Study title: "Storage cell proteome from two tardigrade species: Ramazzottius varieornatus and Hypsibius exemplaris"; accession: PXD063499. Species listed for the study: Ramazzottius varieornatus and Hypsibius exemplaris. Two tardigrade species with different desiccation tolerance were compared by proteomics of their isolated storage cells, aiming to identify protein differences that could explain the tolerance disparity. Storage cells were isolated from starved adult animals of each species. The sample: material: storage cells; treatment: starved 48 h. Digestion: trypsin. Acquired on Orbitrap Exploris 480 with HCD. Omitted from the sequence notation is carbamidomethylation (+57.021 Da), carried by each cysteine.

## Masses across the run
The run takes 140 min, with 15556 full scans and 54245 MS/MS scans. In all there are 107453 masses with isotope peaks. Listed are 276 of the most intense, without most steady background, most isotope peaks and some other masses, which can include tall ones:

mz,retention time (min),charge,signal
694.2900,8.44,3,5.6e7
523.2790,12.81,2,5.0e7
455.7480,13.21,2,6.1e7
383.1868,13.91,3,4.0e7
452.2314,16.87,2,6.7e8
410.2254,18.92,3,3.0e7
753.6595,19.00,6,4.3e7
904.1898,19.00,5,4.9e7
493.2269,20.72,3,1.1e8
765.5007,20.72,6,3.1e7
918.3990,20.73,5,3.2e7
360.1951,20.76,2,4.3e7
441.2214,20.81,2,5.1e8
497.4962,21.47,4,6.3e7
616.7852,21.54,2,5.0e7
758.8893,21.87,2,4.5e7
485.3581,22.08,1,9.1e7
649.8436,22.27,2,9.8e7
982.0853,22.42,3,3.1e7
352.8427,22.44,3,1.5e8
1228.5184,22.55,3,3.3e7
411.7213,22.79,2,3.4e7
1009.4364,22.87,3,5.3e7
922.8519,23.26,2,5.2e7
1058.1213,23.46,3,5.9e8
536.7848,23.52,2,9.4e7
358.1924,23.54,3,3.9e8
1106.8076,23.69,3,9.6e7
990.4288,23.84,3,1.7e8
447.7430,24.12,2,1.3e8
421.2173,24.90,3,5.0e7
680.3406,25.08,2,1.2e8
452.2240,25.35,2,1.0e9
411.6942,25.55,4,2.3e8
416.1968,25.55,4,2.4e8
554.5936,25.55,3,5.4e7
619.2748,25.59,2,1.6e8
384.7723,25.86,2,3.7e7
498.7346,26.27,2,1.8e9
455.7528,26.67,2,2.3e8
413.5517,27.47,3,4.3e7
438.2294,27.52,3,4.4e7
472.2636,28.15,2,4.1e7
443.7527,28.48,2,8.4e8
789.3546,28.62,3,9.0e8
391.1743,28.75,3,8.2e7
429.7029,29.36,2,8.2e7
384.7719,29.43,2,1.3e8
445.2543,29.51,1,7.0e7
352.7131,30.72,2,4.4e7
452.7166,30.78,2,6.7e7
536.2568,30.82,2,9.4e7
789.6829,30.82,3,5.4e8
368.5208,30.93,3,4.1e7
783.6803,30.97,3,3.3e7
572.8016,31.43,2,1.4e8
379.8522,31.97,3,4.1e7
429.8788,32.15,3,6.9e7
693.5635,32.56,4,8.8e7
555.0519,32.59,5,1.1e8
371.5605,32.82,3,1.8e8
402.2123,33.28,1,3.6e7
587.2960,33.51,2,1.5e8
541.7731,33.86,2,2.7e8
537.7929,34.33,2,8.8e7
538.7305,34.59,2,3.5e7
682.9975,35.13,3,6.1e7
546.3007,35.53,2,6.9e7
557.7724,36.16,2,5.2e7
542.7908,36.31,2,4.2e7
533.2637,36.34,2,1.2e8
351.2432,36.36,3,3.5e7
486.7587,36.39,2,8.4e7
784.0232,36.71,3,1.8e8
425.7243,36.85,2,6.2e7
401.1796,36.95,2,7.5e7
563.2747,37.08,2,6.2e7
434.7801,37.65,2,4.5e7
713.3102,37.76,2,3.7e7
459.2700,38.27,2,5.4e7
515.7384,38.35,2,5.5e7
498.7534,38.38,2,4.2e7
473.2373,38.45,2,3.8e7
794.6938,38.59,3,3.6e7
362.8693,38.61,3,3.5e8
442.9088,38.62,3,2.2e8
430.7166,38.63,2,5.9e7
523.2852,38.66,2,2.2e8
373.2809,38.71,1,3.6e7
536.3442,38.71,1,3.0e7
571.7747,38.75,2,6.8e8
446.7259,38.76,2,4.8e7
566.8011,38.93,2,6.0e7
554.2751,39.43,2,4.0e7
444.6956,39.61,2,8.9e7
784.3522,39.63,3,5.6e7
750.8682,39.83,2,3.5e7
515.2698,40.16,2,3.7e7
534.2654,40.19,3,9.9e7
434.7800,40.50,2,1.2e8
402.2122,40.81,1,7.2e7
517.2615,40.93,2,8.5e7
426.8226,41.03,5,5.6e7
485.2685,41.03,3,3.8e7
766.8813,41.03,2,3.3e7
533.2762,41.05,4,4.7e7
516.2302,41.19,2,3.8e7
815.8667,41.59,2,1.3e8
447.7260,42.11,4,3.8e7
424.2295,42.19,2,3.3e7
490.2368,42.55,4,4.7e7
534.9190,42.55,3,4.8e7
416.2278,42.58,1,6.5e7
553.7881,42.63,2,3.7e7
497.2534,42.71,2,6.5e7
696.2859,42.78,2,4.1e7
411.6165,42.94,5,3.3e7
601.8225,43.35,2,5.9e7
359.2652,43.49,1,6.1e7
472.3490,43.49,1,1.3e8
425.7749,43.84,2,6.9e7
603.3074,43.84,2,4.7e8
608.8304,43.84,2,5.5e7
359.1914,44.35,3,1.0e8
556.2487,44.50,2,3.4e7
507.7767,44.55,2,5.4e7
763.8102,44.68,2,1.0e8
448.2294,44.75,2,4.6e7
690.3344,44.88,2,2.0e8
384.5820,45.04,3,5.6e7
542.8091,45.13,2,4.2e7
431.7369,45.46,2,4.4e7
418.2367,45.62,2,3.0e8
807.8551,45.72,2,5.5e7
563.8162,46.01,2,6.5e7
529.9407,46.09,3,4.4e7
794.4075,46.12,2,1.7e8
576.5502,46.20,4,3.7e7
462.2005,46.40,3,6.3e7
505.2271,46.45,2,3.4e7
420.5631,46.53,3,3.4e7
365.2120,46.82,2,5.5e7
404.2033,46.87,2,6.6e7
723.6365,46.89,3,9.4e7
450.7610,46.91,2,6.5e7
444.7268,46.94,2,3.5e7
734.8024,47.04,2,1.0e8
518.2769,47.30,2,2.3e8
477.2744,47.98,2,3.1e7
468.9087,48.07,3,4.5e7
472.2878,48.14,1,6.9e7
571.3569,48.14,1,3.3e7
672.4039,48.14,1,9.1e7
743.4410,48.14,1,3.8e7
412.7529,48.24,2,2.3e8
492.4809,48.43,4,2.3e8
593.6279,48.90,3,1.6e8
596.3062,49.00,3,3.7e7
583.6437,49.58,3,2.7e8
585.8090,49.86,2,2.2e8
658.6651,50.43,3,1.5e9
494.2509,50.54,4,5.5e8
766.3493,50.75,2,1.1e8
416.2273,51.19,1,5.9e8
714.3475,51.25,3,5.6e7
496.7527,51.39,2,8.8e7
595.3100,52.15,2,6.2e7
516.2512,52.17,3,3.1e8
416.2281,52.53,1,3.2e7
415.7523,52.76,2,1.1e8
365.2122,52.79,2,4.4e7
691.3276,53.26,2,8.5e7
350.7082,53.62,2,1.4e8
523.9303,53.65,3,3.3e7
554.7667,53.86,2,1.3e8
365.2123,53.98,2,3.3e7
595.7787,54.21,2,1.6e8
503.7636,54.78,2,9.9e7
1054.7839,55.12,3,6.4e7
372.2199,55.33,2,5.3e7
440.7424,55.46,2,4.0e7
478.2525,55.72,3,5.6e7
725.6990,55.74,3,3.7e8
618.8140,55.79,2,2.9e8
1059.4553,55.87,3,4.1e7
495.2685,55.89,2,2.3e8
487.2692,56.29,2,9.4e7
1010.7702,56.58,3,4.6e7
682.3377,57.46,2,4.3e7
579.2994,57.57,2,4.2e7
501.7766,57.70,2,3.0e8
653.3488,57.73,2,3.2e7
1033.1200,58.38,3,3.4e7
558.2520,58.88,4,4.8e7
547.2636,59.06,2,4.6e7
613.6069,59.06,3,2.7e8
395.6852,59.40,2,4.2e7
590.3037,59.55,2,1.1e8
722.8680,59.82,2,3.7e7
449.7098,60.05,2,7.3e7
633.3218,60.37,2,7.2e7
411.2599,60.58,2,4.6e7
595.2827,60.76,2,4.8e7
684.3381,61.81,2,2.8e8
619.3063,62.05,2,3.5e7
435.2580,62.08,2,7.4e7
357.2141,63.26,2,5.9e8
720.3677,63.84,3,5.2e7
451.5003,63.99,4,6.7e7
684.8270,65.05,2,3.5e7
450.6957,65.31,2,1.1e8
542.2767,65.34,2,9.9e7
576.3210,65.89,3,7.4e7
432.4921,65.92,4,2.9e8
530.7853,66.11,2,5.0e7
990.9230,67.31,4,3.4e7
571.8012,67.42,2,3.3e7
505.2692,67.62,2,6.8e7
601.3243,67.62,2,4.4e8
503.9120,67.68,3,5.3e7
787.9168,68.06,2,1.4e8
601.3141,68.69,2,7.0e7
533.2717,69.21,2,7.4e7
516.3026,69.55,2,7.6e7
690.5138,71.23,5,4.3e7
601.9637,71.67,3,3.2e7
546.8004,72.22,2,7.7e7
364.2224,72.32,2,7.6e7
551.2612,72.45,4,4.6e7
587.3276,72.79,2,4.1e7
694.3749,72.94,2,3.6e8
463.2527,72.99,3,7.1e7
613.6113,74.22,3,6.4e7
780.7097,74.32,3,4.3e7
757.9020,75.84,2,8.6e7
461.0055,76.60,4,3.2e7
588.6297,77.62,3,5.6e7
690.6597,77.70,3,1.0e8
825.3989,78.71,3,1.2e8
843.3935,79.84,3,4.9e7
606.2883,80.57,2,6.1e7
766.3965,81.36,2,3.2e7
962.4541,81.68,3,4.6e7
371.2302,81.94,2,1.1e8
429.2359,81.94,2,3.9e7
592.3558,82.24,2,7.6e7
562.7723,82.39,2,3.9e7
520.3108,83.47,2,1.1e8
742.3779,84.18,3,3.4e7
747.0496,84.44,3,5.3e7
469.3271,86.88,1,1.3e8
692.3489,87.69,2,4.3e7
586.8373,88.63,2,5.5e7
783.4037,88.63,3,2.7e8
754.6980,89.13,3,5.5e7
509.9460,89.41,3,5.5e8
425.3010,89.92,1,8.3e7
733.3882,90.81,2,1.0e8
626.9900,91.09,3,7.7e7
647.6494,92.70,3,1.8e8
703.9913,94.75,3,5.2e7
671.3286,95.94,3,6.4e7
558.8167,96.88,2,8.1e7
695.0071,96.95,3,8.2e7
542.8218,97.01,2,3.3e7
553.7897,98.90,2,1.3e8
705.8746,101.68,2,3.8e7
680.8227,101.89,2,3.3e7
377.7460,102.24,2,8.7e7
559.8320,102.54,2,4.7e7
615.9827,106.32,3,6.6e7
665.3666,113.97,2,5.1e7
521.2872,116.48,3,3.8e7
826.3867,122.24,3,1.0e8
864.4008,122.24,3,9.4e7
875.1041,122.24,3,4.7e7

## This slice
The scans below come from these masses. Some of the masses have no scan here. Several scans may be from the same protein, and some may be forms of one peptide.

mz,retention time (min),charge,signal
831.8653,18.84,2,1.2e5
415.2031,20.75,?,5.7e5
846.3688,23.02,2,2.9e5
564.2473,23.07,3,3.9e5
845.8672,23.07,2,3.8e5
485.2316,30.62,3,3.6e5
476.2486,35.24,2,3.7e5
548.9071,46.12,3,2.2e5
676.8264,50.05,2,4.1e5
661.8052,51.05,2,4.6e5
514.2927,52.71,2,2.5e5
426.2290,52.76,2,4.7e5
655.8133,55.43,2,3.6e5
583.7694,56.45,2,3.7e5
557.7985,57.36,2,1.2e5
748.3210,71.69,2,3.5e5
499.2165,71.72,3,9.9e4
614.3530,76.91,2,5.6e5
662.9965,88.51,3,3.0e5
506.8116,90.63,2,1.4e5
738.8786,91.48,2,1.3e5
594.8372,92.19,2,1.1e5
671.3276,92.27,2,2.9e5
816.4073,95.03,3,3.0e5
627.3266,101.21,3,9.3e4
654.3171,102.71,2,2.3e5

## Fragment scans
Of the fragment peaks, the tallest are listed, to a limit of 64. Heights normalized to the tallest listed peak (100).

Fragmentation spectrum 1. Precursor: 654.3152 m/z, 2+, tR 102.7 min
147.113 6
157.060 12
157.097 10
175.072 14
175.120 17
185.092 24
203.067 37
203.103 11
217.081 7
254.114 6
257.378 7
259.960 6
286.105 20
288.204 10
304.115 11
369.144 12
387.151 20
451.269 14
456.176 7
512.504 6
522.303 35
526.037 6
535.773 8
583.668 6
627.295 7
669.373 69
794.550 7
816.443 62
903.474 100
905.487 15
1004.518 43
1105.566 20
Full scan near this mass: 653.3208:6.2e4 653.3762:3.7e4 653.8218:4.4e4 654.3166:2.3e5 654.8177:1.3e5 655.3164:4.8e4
Peak identities:
| m/z | ion |
|---|---|
| 175.12 | y1+ +R |
| 288.20 | y2+ +L |
| 451.27 | y3+ +Y |
| 522.30 | y4+ +A |
| 669.37 | y5+ +F |
| 816.44 | y6+ +F |
| 903.47 | y7+ +S |
| 1004.52 | y8+ +T |
| 1105.57 | y9+ +T |
| 203.07 | b2+ +SD |
| 304.12 | b3+ +T |
| 286.11 | b3-H2O+ |
| 387.15 | b4-H2O+ |
| 175.07 | a2+ |
| 185.09 | internal TT-H2O |
| 203.10 | internal TT |
| 217.08 | internal DT |
Candidate sequences: {"SDTTSFFAYLR": "near certain, 99%"}

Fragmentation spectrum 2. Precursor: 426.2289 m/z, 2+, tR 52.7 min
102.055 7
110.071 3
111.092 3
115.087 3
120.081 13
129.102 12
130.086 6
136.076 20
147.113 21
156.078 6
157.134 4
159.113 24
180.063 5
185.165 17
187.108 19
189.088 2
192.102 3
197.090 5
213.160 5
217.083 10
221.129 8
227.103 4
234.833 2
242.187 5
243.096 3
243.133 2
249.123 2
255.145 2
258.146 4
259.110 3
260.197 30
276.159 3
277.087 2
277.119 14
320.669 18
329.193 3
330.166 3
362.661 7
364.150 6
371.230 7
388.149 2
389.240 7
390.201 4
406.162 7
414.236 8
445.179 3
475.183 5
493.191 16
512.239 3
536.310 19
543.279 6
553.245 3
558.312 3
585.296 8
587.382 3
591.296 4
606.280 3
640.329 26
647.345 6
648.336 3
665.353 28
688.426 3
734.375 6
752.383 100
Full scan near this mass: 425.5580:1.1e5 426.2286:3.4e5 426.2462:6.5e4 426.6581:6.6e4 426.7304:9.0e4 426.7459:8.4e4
Peak identities:
| m/z | ion |
|---|---|
| 147.11 | y1+ +K |
| 260.20 | y2+ +L |
| 389.24 | y3+ +E |
| 536.31 | y4+ +F |
| 665.35 | y5+ +E |
| 752.38 | y6+ +S |
| 187.11 | b2+ +VS |
| 129.10 | y1-H2O+ |
| 130.09 | y1-NH3+ |
| 242.19 | y2-H2O+ |
| 371.23 | y3-H2O+ |
| 647.35 | y5-H2O+ |
| 734.38 | y6-H2O+ |
| 159.11 | a2+ |
| 189.09 | internal SE-CO |
| 217.08 | internal SE |
| 243.13 | internal EL |
| 249.12 | internal EF-CO |
| 259.11 | internal EF-H2O |
| 277.12 | internal EF |
| 364.15 | internal SEF |
| 388.15 | internal EFE-H2O |
| 390.20 | internal FEL |
| 406.16 | internal EFE |
| 493.19 | internal SEFE |
| 102.06 | Imm-E |
| 120.08 | Imm-F |
Candidate sequences: {"VSEFELK": "near certain, 98%"}

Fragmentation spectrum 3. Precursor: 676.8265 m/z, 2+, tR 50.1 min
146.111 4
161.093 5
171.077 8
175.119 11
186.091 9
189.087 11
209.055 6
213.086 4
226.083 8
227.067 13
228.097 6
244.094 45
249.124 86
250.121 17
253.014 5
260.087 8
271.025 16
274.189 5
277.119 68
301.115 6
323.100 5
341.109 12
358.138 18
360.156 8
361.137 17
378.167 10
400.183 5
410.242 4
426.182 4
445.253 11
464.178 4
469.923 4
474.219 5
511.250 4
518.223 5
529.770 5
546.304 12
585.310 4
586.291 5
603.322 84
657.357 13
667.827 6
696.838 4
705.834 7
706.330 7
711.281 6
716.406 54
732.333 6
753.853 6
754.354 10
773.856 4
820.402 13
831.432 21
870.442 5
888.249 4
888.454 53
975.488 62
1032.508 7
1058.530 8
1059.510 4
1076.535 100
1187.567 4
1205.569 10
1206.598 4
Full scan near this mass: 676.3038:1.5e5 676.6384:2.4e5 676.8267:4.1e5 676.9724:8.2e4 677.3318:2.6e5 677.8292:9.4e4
Peak identities:
| m/z | ion |
|---|---|
| 175.12 | y1+ +R |
| 274.19 | y2+ +V |
| 445.25 | y4+ +GN |
| 546.30 | y5+ +T |
| 603.32 | y6+ +G |
| 716.41 | y7+ +I |
| 831.43 | y8+ +D |
| 888.45 | y9+ +G |
| 975.49 | y10+ +S |
| 1076.54 | y11+ +T |
| 1205.57 | y12+ +E |
| 277.12 | b2+ +FE |
| 378.17 | b3+ +T |
| 585.31 | y6-H2O+ |
| 586.29 | y6-NH3+ |
| 870.44 | y9-H2O+ |
| 1058.53 | y11-H2O+ |
| 1059.51 | y11-NH3+ |
| 529.77 | y11-H2O++ |
| 1187.57 | y12-H2O+ |
| 360.16 | b3-H2O+ |
| 249.12 | a2+ |
| 667.83 | parent-H2O++ |
| 161.09 | internal TS-CO |
| 171.08 | internal TS-H2O |
| 189.09 | internal TS |
| 260.09 | internal SGD |
| 361.14 | internal TSGD |
Candidate sequences: {"FETSGDIGTGNVR": "near certain, 99%"}

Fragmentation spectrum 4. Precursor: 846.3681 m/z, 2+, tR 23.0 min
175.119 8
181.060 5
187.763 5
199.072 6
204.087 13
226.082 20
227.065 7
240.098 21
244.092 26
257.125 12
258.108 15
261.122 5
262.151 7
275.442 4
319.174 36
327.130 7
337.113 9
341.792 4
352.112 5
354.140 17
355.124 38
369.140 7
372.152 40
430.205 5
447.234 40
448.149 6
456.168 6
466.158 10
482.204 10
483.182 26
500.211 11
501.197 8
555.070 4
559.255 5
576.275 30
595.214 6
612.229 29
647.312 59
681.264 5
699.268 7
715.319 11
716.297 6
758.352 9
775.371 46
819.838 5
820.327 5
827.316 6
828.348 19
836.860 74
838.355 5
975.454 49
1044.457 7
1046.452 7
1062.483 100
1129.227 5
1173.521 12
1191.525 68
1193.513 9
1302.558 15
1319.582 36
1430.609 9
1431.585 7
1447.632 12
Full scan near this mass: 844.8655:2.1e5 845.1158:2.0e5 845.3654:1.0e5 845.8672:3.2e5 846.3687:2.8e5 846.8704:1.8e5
Peak identities:
| m/z | ion |
|---|---|
| 175.12 | y1+ +R |
| 262.15 | y2+ +S |
| 319.17 | y3+ +G |
| 447.23 | y4+ +Q |
| 576.28 | y5+ +E |
| 647.31 | y6+ +A |
| 775.37 | y7+ +Q |
| 975.45 | y9+ +EA |
| 1062.48 | y10+ +S |
| 1191.53 | y11+ +E |
| 1319.58 | y12+ +Q |
| 1447.63 | y13+ +Q |
| 244.09 | b2+ +QD |
| 372.15 | b3+ +Q |
| 500.21 | b4+ +Q |
| 430.21 | y4-NH3+ |
| 1173.52 | y11-H2O+ |
| 1302.56 | y12-NH3+ |
| 1430.61 | y13-NH3+ |
| 715.32 | y13-H2O++ |
| 226.08 | b2-H2O+ |
| 227.07 | b2-NH3+ |
| 354.14 | b3-H2O+ |
| 355.12 | b3-NH3+ |
| 482.20 | b4-H2O+ |
| 483.18 | b4-NH3+ |
| 612.23 | b5-NH3+ |
| 827.32 | b7-H2O+ |
| 836.86 | parent-H2O++ |
| 240.10 | internal QE-H2O |
| 257.13 | internal QQ |
| 258.11 | internal QE |
| 501.20 | internal DQQE |
Candidate sequences: {"QDQQESEAQAEQGSR with an M+1 precursor": "near certain, 99%"}

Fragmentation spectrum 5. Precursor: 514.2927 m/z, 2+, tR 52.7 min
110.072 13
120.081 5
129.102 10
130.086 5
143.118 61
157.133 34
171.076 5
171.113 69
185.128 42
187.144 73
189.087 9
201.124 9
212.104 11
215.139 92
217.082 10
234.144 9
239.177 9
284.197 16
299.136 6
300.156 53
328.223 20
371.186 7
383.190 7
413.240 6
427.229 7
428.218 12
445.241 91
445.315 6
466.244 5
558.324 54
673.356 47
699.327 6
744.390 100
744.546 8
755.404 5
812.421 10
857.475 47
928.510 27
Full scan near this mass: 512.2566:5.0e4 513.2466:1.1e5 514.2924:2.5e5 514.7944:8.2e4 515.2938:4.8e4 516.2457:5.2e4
Peak identities:
| m/z | ion |
|---|---|
| 234.14 | y2+ +SK |
| 445.24 | y4+ +PN |
| 558.32 | y5+ +L |
| 673.36 | y6+ +D |
| 744.39 | y7+ +A |
| 857.48 | y8+ +I |
| 928.51 | y9+ +A |
| 171.11 | b2+ +VA |
| 284.20 | b3+ +I |
| 129.10 | y1-H2O+ |
| 130.09 | y1-NH3+ |
| 427.23 | y4-H2O+ |
| 428.22 | y4-NH3+ |
| 143.12 | a2+ |
| 157.13 | internal AI-CO |
| 185.13 | internal AI |
| 212.10 | internal PN |
| 299.14 | internal PNS |
| 300.16 | internal IAD |
| 413.24 | internal IADL |
Candidate sequences: {"VAIADLPNSK": "near certain, 99%"}

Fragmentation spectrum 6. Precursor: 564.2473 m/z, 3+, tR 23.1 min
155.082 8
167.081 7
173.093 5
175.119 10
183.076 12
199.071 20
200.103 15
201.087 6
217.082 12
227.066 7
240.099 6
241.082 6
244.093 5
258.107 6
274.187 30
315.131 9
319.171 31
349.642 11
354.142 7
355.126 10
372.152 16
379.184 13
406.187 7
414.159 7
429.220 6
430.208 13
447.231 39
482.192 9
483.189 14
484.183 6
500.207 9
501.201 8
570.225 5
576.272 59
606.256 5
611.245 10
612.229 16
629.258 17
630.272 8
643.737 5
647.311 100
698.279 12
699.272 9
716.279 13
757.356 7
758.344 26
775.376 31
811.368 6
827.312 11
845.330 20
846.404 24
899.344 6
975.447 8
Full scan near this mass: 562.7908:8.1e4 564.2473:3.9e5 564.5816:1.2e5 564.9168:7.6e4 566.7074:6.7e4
Peak identities:
| m/z | ion |
|---|---|
| 175.12 | y1+ +R |
| 319.17 | y3+ +GS |
| 447.23 | y4+ +Q |
| 576.27 | y5+ +E |
| 647.31 | y6+ +A |
| 775.38 | y7+ +Q |
| 846.40 | y8+ +A |
| 975.45 | y9+ +E |
| 244.09 | b2+ +QD |
| 372.15 | b3+ +Q |
| 500.21 | b4+ +Q |
| 629.26 | b5+ +E |
| 716.28 | b6+ +S |
| 845.33 | b7+ +E |
| 429.22 | y4-H2O+ |
| 430.21 | y4-NH3+ |
| 757.36 | y7-H2O+ |
| 758.34 | y7-NH3+ |
| 379.18 | y7-H2O++ |
| 227.07 | b2-NH3+ |
| 354.14 | b3-H2O+ |
| 355.13 | b3-NH3+ |
| 482.19 | b4-H2O+ |
| 483.19 | b4-NH3+ |
| 611.25 | b5-H2O+ |
| 612.23 | b5-NH3+ |
| 698.28 | b6-H2O+ |
| 827.31 | b7-H2O+ |
| 899.34 | b8-NH3+ |
| 173.09 | internal EA-CO |
| 183.08 | internal EA-H2O |
| 199.07 | internal ES-H2O |
| 200.10 | internal AQ |
| 201.09 | internal EA |
| 217.08 | internal ES |
| 240.10 | internal QE-H2O |
| 258.11 | internal QE |
| 315.13 | internal EQG |
Candidate sequences: {"QDQQESEAQAEQGSR": "near certain, 99%"}

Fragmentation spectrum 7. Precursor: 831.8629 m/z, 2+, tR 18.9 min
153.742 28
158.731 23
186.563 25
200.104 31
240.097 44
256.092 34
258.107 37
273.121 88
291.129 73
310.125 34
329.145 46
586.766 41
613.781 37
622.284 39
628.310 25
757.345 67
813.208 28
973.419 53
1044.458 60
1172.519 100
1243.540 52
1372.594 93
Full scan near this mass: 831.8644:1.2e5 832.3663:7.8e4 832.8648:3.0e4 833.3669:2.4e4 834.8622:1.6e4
Peak identities:
| m/z | ion |
|---|---|
| 291.13 | y3+ +QGS |
| 628.31 | b5+ |
| 757.35 | b6+ +E |
| 973.42 | b8+ +SE |
| 1044.46 | b9+ +A |
| 1172.52 | b10+ +Q |
| 586.77 | b10++ |
| 1243.54 | b11+ +A |
| 622.28 | b11++ |
| 1372.59 | b12+ +E |
| 273.12 | y3-H2O+ |
| 200.10 | internal AQ |
| 240.10 | internal QE-H2O |
| 258.11 | internal QE |
| 329.15 | internal EAQ |
Candidate sequences: {"KQDQQESEAQAEQGS": "near certain, 99%"}

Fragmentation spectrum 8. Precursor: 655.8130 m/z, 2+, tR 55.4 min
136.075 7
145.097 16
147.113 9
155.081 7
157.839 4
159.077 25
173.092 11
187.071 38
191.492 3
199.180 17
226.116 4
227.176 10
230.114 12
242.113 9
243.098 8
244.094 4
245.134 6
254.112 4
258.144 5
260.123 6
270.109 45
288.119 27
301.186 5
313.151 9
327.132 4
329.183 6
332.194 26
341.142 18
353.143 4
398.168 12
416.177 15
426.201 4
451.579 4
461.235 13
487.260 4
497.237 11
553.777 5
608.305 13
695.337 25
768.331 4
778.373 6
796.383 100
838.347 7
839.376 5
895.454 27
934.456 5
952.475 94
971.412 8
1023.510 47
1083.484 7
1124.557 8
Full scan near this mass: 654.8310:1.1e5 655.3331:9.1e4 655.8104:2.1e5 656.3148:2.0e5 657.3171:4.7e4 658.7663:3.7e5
Peak identities:
| m/z | ion |
|---|---|
| 147.11 | y1+ +K |
| 332.19 | y3+ +GQ |
| 461.24 | y4+ +E |
| 608.31 | y5+ +F |
| 695.34 | y6+ +S |
| 796.38 | y7+ +T |
| 895.45 | y8+ +V |
| 952.48 | y9+ +G |
| 1023.51 | y10+ +A |
| 1124.56 | y11+ +T |
| 187.07 | b2+ +DA |
| 288.12 | b3+ +T |
| 416.18 | b5+ +AG |
| 258.14 | y2-NH3+ |
| 778.37 | y7-H2O+ |
| 934.46 | y9-H2O+ |
| 553.78 | y11-H2O++ |
| 270.11 | b3-H2O+ |
| 341.14 | b4-H2O+ |
| 398.17 | b5-H2O+ |
| 497.24 | b6-H2O+ |
| 159.08 | a2+ |
| 260.12 | a3+ |
| 145.10 | internal AT-CO |
| 155.08 | internal AT-H2O |
| 173.09 | internal AT |
| 230.11 | internal TAG |
| 329.18 | internal TAGV |
Candidate sequences: {"DATAGVTSFEGQK": "near certain, 99%"}

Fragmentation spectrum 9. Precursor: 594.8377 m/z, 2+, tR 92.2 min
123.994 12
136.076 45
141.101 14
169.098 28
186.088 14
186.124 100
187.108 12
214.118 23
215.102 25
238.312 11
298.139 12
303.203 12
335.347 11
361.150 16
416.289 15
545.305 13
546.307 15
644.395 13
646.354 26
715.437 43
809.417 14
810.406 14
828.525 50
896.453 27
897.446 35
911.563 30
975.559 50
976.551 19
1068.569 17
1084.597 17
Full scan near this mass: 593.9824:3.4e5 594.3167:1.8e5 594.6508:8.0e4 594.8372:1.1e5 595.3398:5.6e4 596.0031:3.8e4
Peak identities:
| m/z | ion |
|---|---|
| 303.20 | y3+ +GVK |
| 416.29 | y4+ +I |
| 644.40 | y6+ +DL |
| 715.44 | y7+ +A |
| 828.53 | y8+ +L |
| 975.56 | y9+ +M(+15.99) |
| 214.12 | b2+ +NV |
| 361.15 | b3+ +M(+15.99) |
| 911.56 | y9-CH4SO+ |
| 186.12 | a2+ |
Candidate sequences: {"NVM(+15.99)LADLIGVK": "near certain, 99%"}
Likely also present: VDTVGQLGLSYTQELR/3 at m/z 593.65, with b2+ 215.10, y4+ 545.31, y5+ 646.35, y6+ 809.42, y7+ 896.45

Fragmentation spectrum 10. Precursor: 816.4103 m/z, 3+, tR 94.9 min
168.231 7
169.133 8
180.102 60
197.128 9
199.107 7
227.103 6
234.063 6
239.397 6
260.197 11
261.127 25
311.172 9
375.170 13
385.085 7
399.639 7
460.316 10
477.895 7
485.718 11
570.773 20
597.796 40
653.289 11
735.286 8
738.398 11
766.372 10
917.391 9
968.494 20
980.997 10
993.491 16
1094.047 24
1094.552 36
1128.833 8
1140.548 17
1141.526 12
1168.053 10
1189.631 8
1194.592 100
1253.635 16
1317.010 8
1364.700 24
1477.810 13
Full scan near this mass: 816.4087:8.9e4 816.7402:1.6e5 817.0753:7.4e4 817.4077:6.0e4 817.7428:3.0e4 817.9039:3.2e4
Peak identities:
| m/z | ion |
|---|---|
| 260.20 | y2+ +IK |
| 460.32 | y4+ +SI |
| 738.40 | y6+ +YD |
| 968.49 | y8+ +TE |
| 1194.59 | y10+ +PE |
| 597.80 | y10++ |
| 1364.70 | y12+ +GI |
| 1094.05 | y19++ |
| 261.13 | b2+ +LM(+15.99) |
| 375.17 | b3+ +N |
| 485.72 | b8++ |
| 1140.55 | b10+ +LG |
| 570.77 | b10++ |
| 1253.64 | b11+ +I |
| 197.13 | b2-CH4SO+ |
| 311.17 | b3-CH4SO+ |
| 199.11 | internal PE-CO |
| 227.10 | internal PE |
| 735.29 | internal PETEYD |
| 1094.55 | y19++ 13C |
Candidate sequences: {"LM(+15.99)NIDTEHLGIPETEYDSIIK": "very likely, 90%"}

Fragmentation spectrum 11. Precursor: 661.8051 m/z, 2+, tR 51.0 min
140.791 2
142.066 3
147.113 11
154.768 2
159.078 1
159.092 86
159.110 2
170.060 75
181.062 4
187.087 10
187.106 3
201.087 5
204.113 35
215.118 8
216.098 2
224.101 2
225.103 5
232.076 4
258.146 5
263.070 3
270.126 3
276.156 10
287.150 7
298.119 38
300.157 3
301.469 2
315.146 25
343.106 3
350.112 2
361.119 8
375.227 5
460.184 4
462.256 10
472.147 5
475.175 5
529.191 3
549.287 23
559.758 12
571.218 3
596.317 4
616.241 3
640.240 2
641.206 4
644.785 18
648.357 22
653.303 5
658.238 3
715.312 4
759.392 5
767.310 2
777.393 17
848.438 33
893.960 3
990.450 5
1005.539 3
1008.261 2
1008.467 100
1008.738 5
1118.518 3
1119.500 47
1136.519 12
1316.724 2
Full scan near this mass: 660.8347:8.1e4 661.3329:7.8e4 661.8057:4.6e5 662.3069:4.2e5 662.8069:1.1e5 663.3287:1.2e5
Peak identities:
| m/z | ion |
|---|---|
| 147.11 | y1+ +K |
| 276.16 | y2+ +E |
| 375.23 | y3+ +V |
| 462.26 | y4+ +S |
| 549.29 | y5+ +S |
| 648.36 | y6+ +V |
| 777.39 | y7+ +E |
| 848.44 | y8+ +A |
| 1008.47 | y9+ +C |
| 1136.52 | y10+ +Q |
| 315.15 | b2+ +WQ |
| 475.18 | b3+ +C |
| 258.15 | y2-H2O+ |
| 759.39 | y7-H2O+ |
| 990.45 | y9-H2O+ |
| 1118.52 | y10-H2O+ |
| 1119.50 | y10-NH3+ |
| 559.76 | y10-H2O++ |
| 298.12 | b2-NH3+ |
| 529.19 | b4-NH3+ |
| 658.24 | b5-NH3+ |
| 287.15 | a2+ |
| 653.30 | parent-NH3++ |
| 187.11 | internal VS |
| 201.09 | internal AE |
| 232.08 | internal CA |
| 300.16 | internal AEV |
| 343.11 | internal CAE-H2O |
| 361.12 | internal CAE |
| 460.18 | internal CAEV |
| 159.09 | Imm-W |
Candidate sequences: {"WQCAEVSSVEK": "near certain, 99%"}

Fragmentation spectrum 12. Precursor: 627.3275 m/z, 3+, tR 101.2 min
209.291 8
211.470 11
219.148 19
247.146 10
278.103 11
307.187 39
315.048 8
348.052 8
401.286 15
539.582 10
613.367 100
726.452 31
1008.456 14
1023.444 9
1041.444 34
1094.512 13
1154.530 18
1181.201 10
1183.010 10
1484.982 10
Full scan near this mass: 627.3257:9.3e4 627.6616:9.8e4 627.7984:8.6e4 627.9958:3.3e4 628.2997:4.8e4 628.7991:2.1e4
Peak identities:
| m/z | ion |
|---|---|
| 401.29 | y3+ +LIR |
| 613.37 | y5+ +PD |
| 307.19 | y5++ |
| 726.45 | y6+ +I |
| 1041.44 | b9+ |
| 1154.53 | b10+ +I |
| 1023.44 | b9-H2O+ |
Candidate sequences: {"(+42.01)-AEQSFHQNGIIPDLIR": "very likely, 90%"}

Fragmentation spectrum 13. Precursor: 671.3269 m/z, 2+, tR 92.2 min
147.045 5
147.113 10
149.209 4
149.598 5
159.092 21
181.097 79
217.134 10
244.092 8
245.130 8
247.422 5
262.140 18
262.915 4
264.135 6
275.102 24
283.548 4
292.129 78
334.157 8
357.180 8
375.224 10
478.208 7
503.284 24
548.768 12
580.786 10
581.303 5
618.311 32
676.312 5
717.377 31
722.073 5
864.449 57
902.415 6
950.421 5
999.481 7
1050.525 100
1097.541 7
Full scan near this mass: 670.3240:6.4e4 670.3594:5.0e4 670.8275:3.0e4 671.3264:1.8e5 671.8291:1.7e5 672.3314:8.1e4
Peak identities:
| m/z | ion |
|---|---|
| 147.11 | y1+ +K |
| 262.14 | y2+ +D |
| 375.22 | y3+ +I |
| 503.28 | y5+ +GA |
| 618.31 | y6+ +D |
| 717.38 | y7+ +V |
| 864.45 | y8+ +F |
| 1050.53 | y9+ +W |
| 292.13 | b2+ +YQ |
| 478.21 | b3+ +W |
| 580.79 | y10-H2O++ |
| 275.10 | b2-NH3+ |
| 264.14 | a2+ |
| 244.09 | internal DGA |
| 334.16 | internal WF |
| 357.18 | internal DGAI |
| 159.09 | Imm-W |
Candidate sequences: {"YQWFVDGAIDK": "near certain, 99%"}

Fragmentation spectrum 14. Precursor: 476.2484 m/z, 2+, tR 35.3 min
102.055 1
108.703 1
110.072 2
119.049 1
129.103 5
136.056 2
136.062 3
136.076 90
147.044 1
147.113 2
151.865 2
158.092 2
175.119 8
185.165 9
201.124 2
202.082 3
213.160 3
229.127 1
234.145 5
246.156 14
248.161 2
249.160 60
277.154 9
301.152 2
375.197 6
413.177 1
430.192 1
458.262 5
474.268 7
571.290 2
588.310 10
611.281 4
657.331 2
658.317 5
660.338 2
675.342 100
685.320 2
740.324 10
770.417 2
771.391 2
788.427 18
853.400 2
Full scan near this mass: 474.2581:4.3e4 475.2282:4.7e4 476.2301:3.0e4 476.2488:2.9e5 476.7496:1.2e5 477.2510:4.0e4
Peak identities:
| m/z | ion |
|---|---|
| 175.12 | y1+ +R |
| 246.16 | y2+ +A |
| 375.20 | y3+ +E |
| 474.27 | y4+ +V |
| 588.31 | y5+ +N |
| 675.34 | y6+ +S |
| 788.43 | y7+ +L |
| 277.15 | b2+ +YL |
| 158.09 | y1-NH3+ |
| 229.13 | y2-NH3+ |
| 657.33 | y6-H2O+ |
| 658.32 | y6-NH3+ |
| 770.42 | y7-H2O+ |
| 771.39 | y7-NH3+ |
| 249.16 | a2+ |
| 201.12 | internal LS |
| 202.08 | internal SN |
| 301.15 | internal SNV |
| 430.19 | internal SNVE |
| 102.06 | Imm-E |
| 136.08 | Imm-Y |
Candidate sequences: {"YLSNVEAR": "near certain, 99%"}

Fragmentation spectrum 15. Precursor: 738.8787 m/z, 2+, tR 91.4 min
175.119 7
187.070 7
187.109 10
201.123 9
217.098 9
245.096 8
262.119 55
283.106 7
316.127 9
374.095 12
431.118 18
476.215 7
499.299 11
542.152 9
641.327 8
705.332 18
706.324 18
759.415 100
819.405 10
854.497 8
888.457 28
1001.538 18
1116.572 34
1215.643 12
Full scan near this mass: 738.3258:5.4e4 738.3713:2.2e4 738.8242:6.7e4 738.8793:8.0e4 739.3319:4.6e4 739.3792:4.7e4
Peak identities:
| m/z | ion |
|---|---|
| 175.12 | y1+ +R |
| 499.30 | y4+ +PNI |
| 759.42 | y6+ +PY |
| 888.46 | y7+ +E |
| 1001.54 | y8+ +L |
| 1116.57 | y9+ +D |
| 1215.64 | y10+ +V |
| 262.12 | b2+ +FN |
| 476.22 | b4+ +VD |
Candidate sequences: {"FNVDLEPYPNIR": "near certain, 99%"}

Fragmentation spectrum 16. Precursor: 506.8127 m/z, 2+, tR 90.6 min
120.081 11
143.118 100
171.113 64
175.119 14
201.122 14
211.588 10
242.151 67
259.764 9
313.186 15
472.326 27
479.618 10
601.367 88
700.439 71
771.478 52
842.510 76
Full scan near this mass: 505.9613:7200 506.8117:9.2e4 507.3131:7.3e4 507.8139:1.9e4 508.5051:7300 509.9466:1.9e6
Peak identities:
| m/z | ion |
|---|---|
| 175.12 | y1+ +R |
| 472.33 | y4+ +AIL |
| 601.37 | y5+ +E |
| 700.44 | y6+ +V |
| 771.48 | y7+ +A |
| 842.51 | y8+ +A |
| 171.11 | b2+ +GL |
| 242.15 | b3+ +A |
| 313.19 | b4+ +A |
| 143.12 | a2+ |
Candidate sequences: {"GLAAVEAILR": "near certain, 99%"}

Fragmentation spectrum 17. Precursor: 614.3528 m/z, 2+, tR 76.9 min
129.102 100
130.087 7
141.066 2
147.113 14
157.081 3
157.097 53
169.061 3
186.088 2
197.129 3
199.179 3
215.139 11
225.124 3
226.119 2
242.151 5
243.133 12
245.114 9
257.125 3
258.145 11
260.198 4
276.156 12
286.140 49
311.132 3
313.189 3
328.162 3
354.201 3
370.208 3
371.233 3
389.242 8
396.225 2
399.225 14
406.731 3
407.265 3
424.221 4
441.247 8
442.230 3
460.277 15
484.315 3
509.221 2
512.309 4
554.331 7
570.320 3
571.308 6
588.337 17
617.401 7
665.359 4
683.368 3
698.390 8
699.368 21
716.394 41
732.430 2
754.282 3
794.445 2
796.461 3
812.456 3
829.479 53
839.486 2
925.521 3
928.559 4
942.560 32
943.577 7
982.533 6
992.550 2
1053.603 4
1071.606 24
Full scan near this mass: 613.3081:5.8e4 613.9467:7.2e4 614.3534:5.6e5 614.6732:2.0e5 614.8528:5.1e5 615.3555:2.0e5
Peak identities:
| m/z | ion |
|---|---|
| 147.11 | y1+ +K |
| 276.16 | y2+ +E |
| 389.24 | y3+ +I |
| 460.28 | y4+ +A |
| 588.34 | y5+ +Q |
| 716.39 | y6+ +Q |
| 829.48 | y7+ +L |
| 942.56 | y8+ +L |
| 1071.61 | y9+ +E |
| 157.10 | b2+ +GV |
| 286.14 | b3+ +E |
| 399.23 | b4+ +L |
| 512.31 | b5+ +L |
| 130.09 | y1-NH3+ |
| 371.23 | y3-H2O+ |
| 570.32 | y5-H2O+ |
| 571.31 | y5-NH3+ |
| 698.39 | y6-H2O+ |
| 699.37 | y6-NH3+ |
| 812.46 | y7-NH3+ |
| 406.73 | y7-NH3++ |
| 1053.60 | y9-H2O+ |
| 129.10 | a2+ |
| 258.15 | a3+ |
| 484.32 | a5+ |
| 215.14 | internal EL-CO |
| 225.12 | internal EL-H2O |
| 242.15 | internal LQ |
| 243.13 | internal EL |
| 257.13 | internal QQ |
| 313.19 | internal QAI |
| 328.16 | internal QQA |
| 370.21 | internal LQQ |
| 441.25 | internal LQQA |
| 442.23 | internal QAIE |
Candidate sequences: {"GVELLQQAIEK": "near certain, 99%"}
Likely also present: ANKIDGLHM(+15.99)IDPIFLK/3 at m/z 614.34, with b2+ 186.09, y2+ 260.20, y3+ 407.27, y5+ 617.40, y6+ 732.43, y8+ 992.55

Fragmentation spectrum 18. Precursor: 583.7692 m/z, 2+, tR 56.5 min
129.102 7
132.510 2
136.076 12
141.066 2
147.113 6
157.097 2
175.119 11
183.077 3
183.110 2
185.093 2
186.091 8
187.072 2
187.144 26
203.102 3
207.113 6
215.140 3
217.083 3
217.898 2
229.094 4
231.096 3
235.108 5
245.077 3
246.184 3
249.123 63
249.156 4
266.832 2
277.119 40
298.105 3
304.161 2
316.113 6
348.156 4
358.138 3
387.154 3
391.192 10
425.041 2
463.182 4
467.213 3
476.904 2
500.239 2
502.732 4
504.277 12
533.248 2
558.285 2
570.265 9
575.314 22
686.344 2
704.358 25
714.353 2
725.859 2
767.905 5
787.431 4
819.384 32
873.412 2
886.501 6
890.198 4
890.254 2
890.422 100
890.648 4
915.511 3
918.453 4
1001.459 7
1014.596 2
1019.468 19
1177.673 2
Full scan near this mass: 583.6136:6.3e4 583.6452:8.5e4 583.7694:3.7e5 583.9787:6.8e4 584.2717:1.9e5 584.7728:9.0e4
Peak identities:
| m/z | ion |
|---|---|
| 175.12 | y1+ +R |
| 304.16 | y2+ +E |
| 391.19 | y3+ +S |
| 504.28 | y4+ +L |
| 575.31 | y5+ +A |
| 704.36 | y6+ +E |
| 819.38 | y7+ +D |
| 890.42 | y8+ +A |
| 1019.47 | y9+ +E |
| 277.12 | b2+ +FE |
| 348.16 | b3+ +A |
| 463.18 | b4+ +D |
| 558.29 | y5-NH3+ |
| 686.34 | y6-H2O+ |
| 1001.46 | y9-H2O+ |
| 249.12 | a2+ |
| 187.07 | internal AD |
| 217.08 | internal SE |
| 245.08 | internal DE |
| 298.11 | internal EAD-H2O |
| 316.11 | internal EAD |
| 387.15 | internal ADEA |
Candidate sequences: {"FEADEALSER": "near certain, 99%"}

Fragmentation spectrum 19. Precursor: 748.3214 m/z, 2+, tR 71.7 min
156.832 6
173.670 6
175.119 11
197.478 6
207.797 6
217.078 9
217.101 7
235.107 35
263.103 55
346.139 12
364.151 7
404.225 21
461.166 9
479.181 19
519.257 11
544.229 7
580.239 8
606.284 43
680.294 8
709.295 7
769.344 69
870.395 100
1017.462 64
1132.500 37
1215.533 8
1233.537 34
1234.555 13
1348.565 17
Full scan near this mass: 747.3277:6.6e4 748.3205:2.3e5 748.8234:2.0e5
Peak identities:
| m/z | ion |
|---|---|
| 175.12 | y1+ +R |
| 404.23 | y3+ +TQ |
| 519.26 | y4+ +D |
| 606.28 | y5+ +S |
| 769.34 | y6+ +Y |
| 870.40 | y7+ +T |
| 1017.46 | y8+ +F |
| 1132.50 | y9+ +D |
| 1233.54 | y10+ +T |
| 1348.57 | y11+ +D |
| 263.10 | b2+ +FD |
| 364.15 | b3+ +T |
| 479.18 | b4+ +D |
| 1215.53 | y10-H2O+ |
| 346.14 | b3-H2O+ |
| 461.17 | b4-H2O+ |
| 235.11 | a2+ |
Candidate sequences: {"FDTDFTYSDTQR": "near certain, 99%"}

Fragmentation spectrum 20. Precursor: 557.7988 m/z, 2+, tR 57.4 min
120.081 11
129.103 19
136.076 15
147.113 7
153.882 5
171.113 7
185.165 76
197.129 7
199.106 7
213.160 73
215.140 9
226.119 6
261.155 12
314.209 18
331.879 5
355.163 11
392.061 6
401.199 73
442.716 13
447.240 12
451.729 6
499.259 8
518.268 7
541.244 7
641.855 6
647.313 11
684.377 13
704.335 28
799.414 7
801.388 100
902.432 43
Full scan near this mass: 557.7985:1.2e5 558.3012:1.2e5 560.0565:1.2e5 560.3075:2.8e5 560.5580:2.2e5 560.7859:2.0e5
Peak identities:
| m/z | ion |
|---|---|
| 147.11 | y1+ +K |
| 261.16 | y2+ +N |
| 447.24 | y3+ +W |
| 518.27 | y4+ +A |
| 647.31 | y5+ +E |
| 704.34 | y6+ +G |
| 801.39 | y7+ +P |
| 401.20 | y7++ |
| 902.43 | y8+ +T |
| 451.73 | y8++ |
| 213.16 | b2+ +VL |
| 314.21 | b3+ +T |
| 129.10 | y1-H2O+ |
| 442.72 | y8-H2O++ |
| 499.26 | y9-H2O++ |
| 185.17 | a2+ |
| 171.11 | internal TP-CO |
| 197.13 | internal LT-H2O |
| 199.11 | internal TP |
| 215.14 | internal LT |
| 355.16 | internal PGEA |
| 541.24 | internal PGEAW |
Candidate sequences: {"VLTPGEAWNK": "near certain, 99%"}

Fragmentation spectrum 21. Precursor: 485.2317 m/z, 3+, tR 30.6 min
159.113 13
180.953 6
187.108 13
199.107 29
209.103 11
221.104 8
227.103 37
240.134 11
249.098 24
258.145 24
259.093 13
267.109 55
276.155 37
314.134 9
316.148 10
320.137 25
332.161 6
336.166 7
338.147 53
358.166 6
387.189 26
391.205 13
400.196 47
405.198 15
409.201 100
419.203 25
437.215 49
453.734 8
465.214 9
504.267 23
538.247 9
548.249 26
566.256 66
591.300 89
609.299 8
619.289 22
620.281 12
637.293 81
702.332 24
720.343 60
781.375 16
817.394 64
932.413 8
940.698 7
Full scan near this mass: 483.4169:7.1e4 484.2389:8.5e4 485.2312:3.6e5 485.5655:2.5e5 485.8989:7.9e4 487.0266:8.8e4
Peak identities:
| m/z | ion |
|---|---|
| 276.16 | y2+ +EK |
| 405.20 | y3+ +E |
| 504.27 | y4+ +V |
| 591.30 | y5+ +S |
| 720.34 | y6+ +E |
| 817.39 | y7+ +P |
| 409.20 | y7++ |
| 267.11 | b2+ +EH |
| 338.15 | b3+ +A |
| 437.22 | b4+ +V |
| 566.26 | b5+ +E |
| 637.29 | b6+ +A |
| 258.15 | y2-H2O+ |
| 387.19 | y3-H2O+ |
| 702.33 | y6-H2O+ |
| 400.20 | y7-H2O++ |
| 249.10 | b2-H2O+ |
| 320.14 | b3-H2O+ |
| 419.20 | b4-H2O+ |
| 548.25 | b5-H2O+ |
| 619.29 | b6-H2O+ |
| 932.41 | b9-H2O+ |
| 609.30 | a6+ |
| 159.11 | internal SV-CO |
| 187.11 | internal SV |
| 199.11 | internal PE-CO |
| 209.10 | internal HA |
| 227.10 | internal PE |
| 259.09 | internal EE |
| 314.13 | internal PES |
| 316.15 | internal ESV |
Candidate sequences: {"EHAVEAPESVEEK": "near certain, 99%"}

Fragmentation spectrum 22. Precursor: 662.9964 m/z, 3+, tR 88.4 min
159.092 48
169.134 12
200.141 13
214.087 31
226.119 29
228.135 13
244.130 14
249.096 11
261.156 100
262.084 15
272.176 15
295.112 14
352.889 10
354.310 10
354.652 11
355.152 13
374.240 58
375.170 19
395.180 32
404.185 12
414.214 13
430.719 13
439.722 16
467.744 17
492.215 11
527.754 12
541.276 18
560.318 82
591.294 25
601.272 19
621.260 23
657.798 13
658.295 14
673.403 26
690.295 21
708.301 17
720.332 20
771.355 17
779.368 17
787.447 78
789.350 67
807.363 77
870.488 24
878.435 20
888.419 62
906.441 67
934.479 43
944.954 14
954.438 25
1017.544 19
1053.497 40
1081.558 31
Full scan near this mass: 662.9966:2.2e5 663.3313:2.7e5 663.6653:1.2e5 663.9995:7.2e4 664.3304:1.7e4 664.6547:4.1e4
Peak identities:
| m/z | ion |
|---|---|
| 261.16 | y2+ +NK |
| 374.24 | y3+ +L |
| 560.32 | y4+ +W |
| 673.40 | y5+ +L |
| 787.45 | y6+ +N |
| 934.48 | y7+ +M(+15.99) |
| 467.74 | y7++ |
| 1081.56 | y8+ +F |
| 541.28 | y8++ |
| 591.29 | b5+ |
| 720.33 | b6+ +E |
| 807.36 | b7+ +S |
| 404.19 | b7++ |
| 906.44 | b8+ +V |
| 1053.50 | b9+ +F |
| 657.80 | b11++ +M(+15.99)N |
| 244.13 | y2-NH3+ |
| 870.49 | y7-CH4SO+ |
| 789.35 | b7-H2O+ |
| 395.18 | b7-H2O++ |
| 888.42 | b8-H2O+ |
| 169.13 | a2+ |
| 779.37 | a7+ |
| 878.44 | a8+ |
| 200.14 | internal NL-CO |
| 226.12 | internal PQ |
| 228.14 | internal NL |
| 262.08 | internal M(+15.99)N |
| 295.11 | internal FM(+15.99) |
| 375.17 | internal M(+15.99)NL |
| 414.21 | internal NLW |
| 621.26 | internal PQHEE |
| 159.09 | Imm-W |
| 658.30 | b11++ 13C |
Candidate sequences: {"VPQHEESVFM(+15.99)NLWLNK": "near certain, 99%"}

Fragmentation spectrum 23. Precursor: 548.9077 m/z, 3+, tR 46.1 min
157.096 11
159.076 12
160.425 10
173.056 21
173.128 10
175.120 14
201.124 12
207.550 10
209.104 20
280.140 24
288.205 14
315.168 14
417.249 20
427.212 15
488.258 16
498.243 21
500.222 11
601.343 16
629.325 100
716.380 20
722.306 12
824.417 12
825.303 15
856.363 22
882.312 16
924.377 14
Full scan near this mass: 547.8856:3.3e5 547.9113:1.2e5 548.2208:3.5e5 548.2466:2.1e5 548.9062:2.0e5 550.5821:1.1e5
Peak identities:
| m/z | ion |
|---|---|
| 175.12 | y1+ +R |
| 288.21 | y2+ +L |
| 417.25 | y3+ +E |
| 629.33 | y5+ +PD |
| 315.17 | y5++ |
| 209.10 | b2+ +AH |
| 280.14 | b3+ +A |
| 427.21 | b4+ +F |
| 498.24 | b5+ +A |
| 856.36 | b8+ +QDD |
Candidate sequences: {"AHAFAQDDCPDELR": "near certain, 99%"}

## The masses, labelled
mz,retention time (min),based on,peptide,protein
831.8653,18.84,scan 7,KQDQQESEAQAEQGS,Insulin-like domain-containing protein (A0A1D1VA25)
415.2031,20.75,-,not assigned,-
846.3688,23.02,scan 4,QDQQESEAQAEQGSR with an M+1 precursor,Insulin-like domain-containing protein (A0A1D1VA25)
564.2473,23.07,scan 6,QDQQESEAQAEQGSR,Insulin-like domain-containing protein (A0A1D1VA25)
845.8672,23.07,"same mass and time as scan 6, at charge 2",QDQQESEAQAEQGSR,Insulin-like domain-containing protein (A0A1D1VA25)
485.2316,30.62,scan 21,EHAVEAPESVEEK,CUB domain-containing protein (A0A1D1UY15)
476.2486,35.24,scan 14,YLSNVEAR,Uncharacterized protein (A0A1D1W8C6)
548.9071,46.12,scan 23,AHAFAQDDCPDELR,maleylacetoacetate isomerase (A0A1D1W100)
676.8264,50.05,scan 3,FETSGDIGTGNVR,DNA sliding clamp PCNA (A0A1D1VC57)
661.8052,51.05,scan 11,WQCAEVSSVEK,GH16 domain-containing protein (A0A1D1W456)
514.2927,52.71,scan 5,VAIADLPNSK,3-hydroxyacyl-CoA dehydrogenase type-2 (A0A1D1VCH8)
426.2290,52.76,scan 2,VSEFELK,DNA sliding clamp PCNA (A0A1D1VC57)
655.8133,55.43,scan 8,DATAGVTSFEGQK,Peptidase metallopeptidase domain-containing protein (A0A1D1VCY7)
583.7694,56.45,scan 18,FEADEALSER,Peptidase metallopeptidase domain-containing protein (A0A1D1VCY7)
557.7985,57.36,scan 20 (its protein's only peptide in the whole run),VLTPGEAWNK,Uncharacterized protein (A0A1D1VQQ2) (rests on one peptide)
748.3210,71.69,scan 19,FDTDFTYSDTQR,Peptidase metallopeptidase domain-containing protein (A0A1D1VCY7)
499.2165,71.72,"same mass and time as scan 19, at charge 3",FDTDFTYSDTQR,Peptidase metallopeptidase domain-containing protein (A0A1D1VCY7)
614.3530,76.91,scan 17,GVELLQQAIEK,VOC domain-containing protein (A0A1D1UZS2)
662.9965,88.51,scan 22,VPQHEESVFM(+15.99)NLWLNK,GH16 domain-containing protein (A0A1D1W456)
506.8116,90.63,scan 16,GLAAVEAILR,maleylacetoacetate isomerase (A0A1D1W100)
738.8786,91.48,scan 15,FNVDLEPYPNIR,maleylacetoacetate isomerase (A0A1D1W100)
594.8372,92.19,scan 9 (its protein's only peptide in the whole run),NVM(+15.99)LADLIGVK,Uncharacterized protein (A0A1D1UYP0) (rests on one peptide)
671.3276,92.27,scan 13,YQWFVDGAIDK,GH16 domain-containing protein (A0A1D1W456)
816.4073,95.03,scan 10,LM(+15.99)NIDTEHLGIPETEYDSIIK,DNA sliding clamp PCNA (A0A1D1VC57)
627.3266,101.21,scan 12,(+42.01)-AEQSFHQNGIIPDLIR,Uncharacterized protein (A0A1D1W8C6)
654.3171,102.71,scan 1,SDTTSFFAYLR,CUB domain-containing protein (A0A1D1UY15)

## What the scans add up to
- Scans 1 and 21: 2 peptides of CUB domain-containing protein (RvY_06141-1, A0A1D1UY15). These scans cover residues 24-47 of its 441 residues.
- Scans 2, 3 and 10: 3 peptides of DNA sliding clamp PCNA (RvY_10246-1, A0A1D1VC57). These scans cover residues 117-144 and 175-187 of its 268 residues.
- Scans 4, 6 and 7: 2 peptides of Insulin-like domain-containing protein (RvY_08915, A0A1D1VA25). These scans cover residues 110-125 of its 161 residues.
- Scans 8, 18 and 19: 3 peptides of Peptidase metallopeptidase domain-containing protein (RvY_10497-1, A0A1D1VCY7). These scans cover residues 36-45, 67-78 and 396-408 of its 438 residues.
- Scans 11, 13 and 22: 3 peptides of GH16 domain-containing protein (RvY_16836-1, A0A1D1W456). These scans cover residues 68-78, 84-94 and 203-218 of its 240 residues.
- Scans 12 and 14: 2 peptides of Uncharacterized protein (RvY_19094-1, A0A1D1W8C6). These scans cover residues 2-17 and 30-37 of its 190 residues.
- Scans 15, 16 and 23: 3 peptides of maleylacetoacetate isomerase (RvY_16352-1, A0A1D1W100). These scans cover residues 142-151, 180-191 and 206-219 of its 223 residues.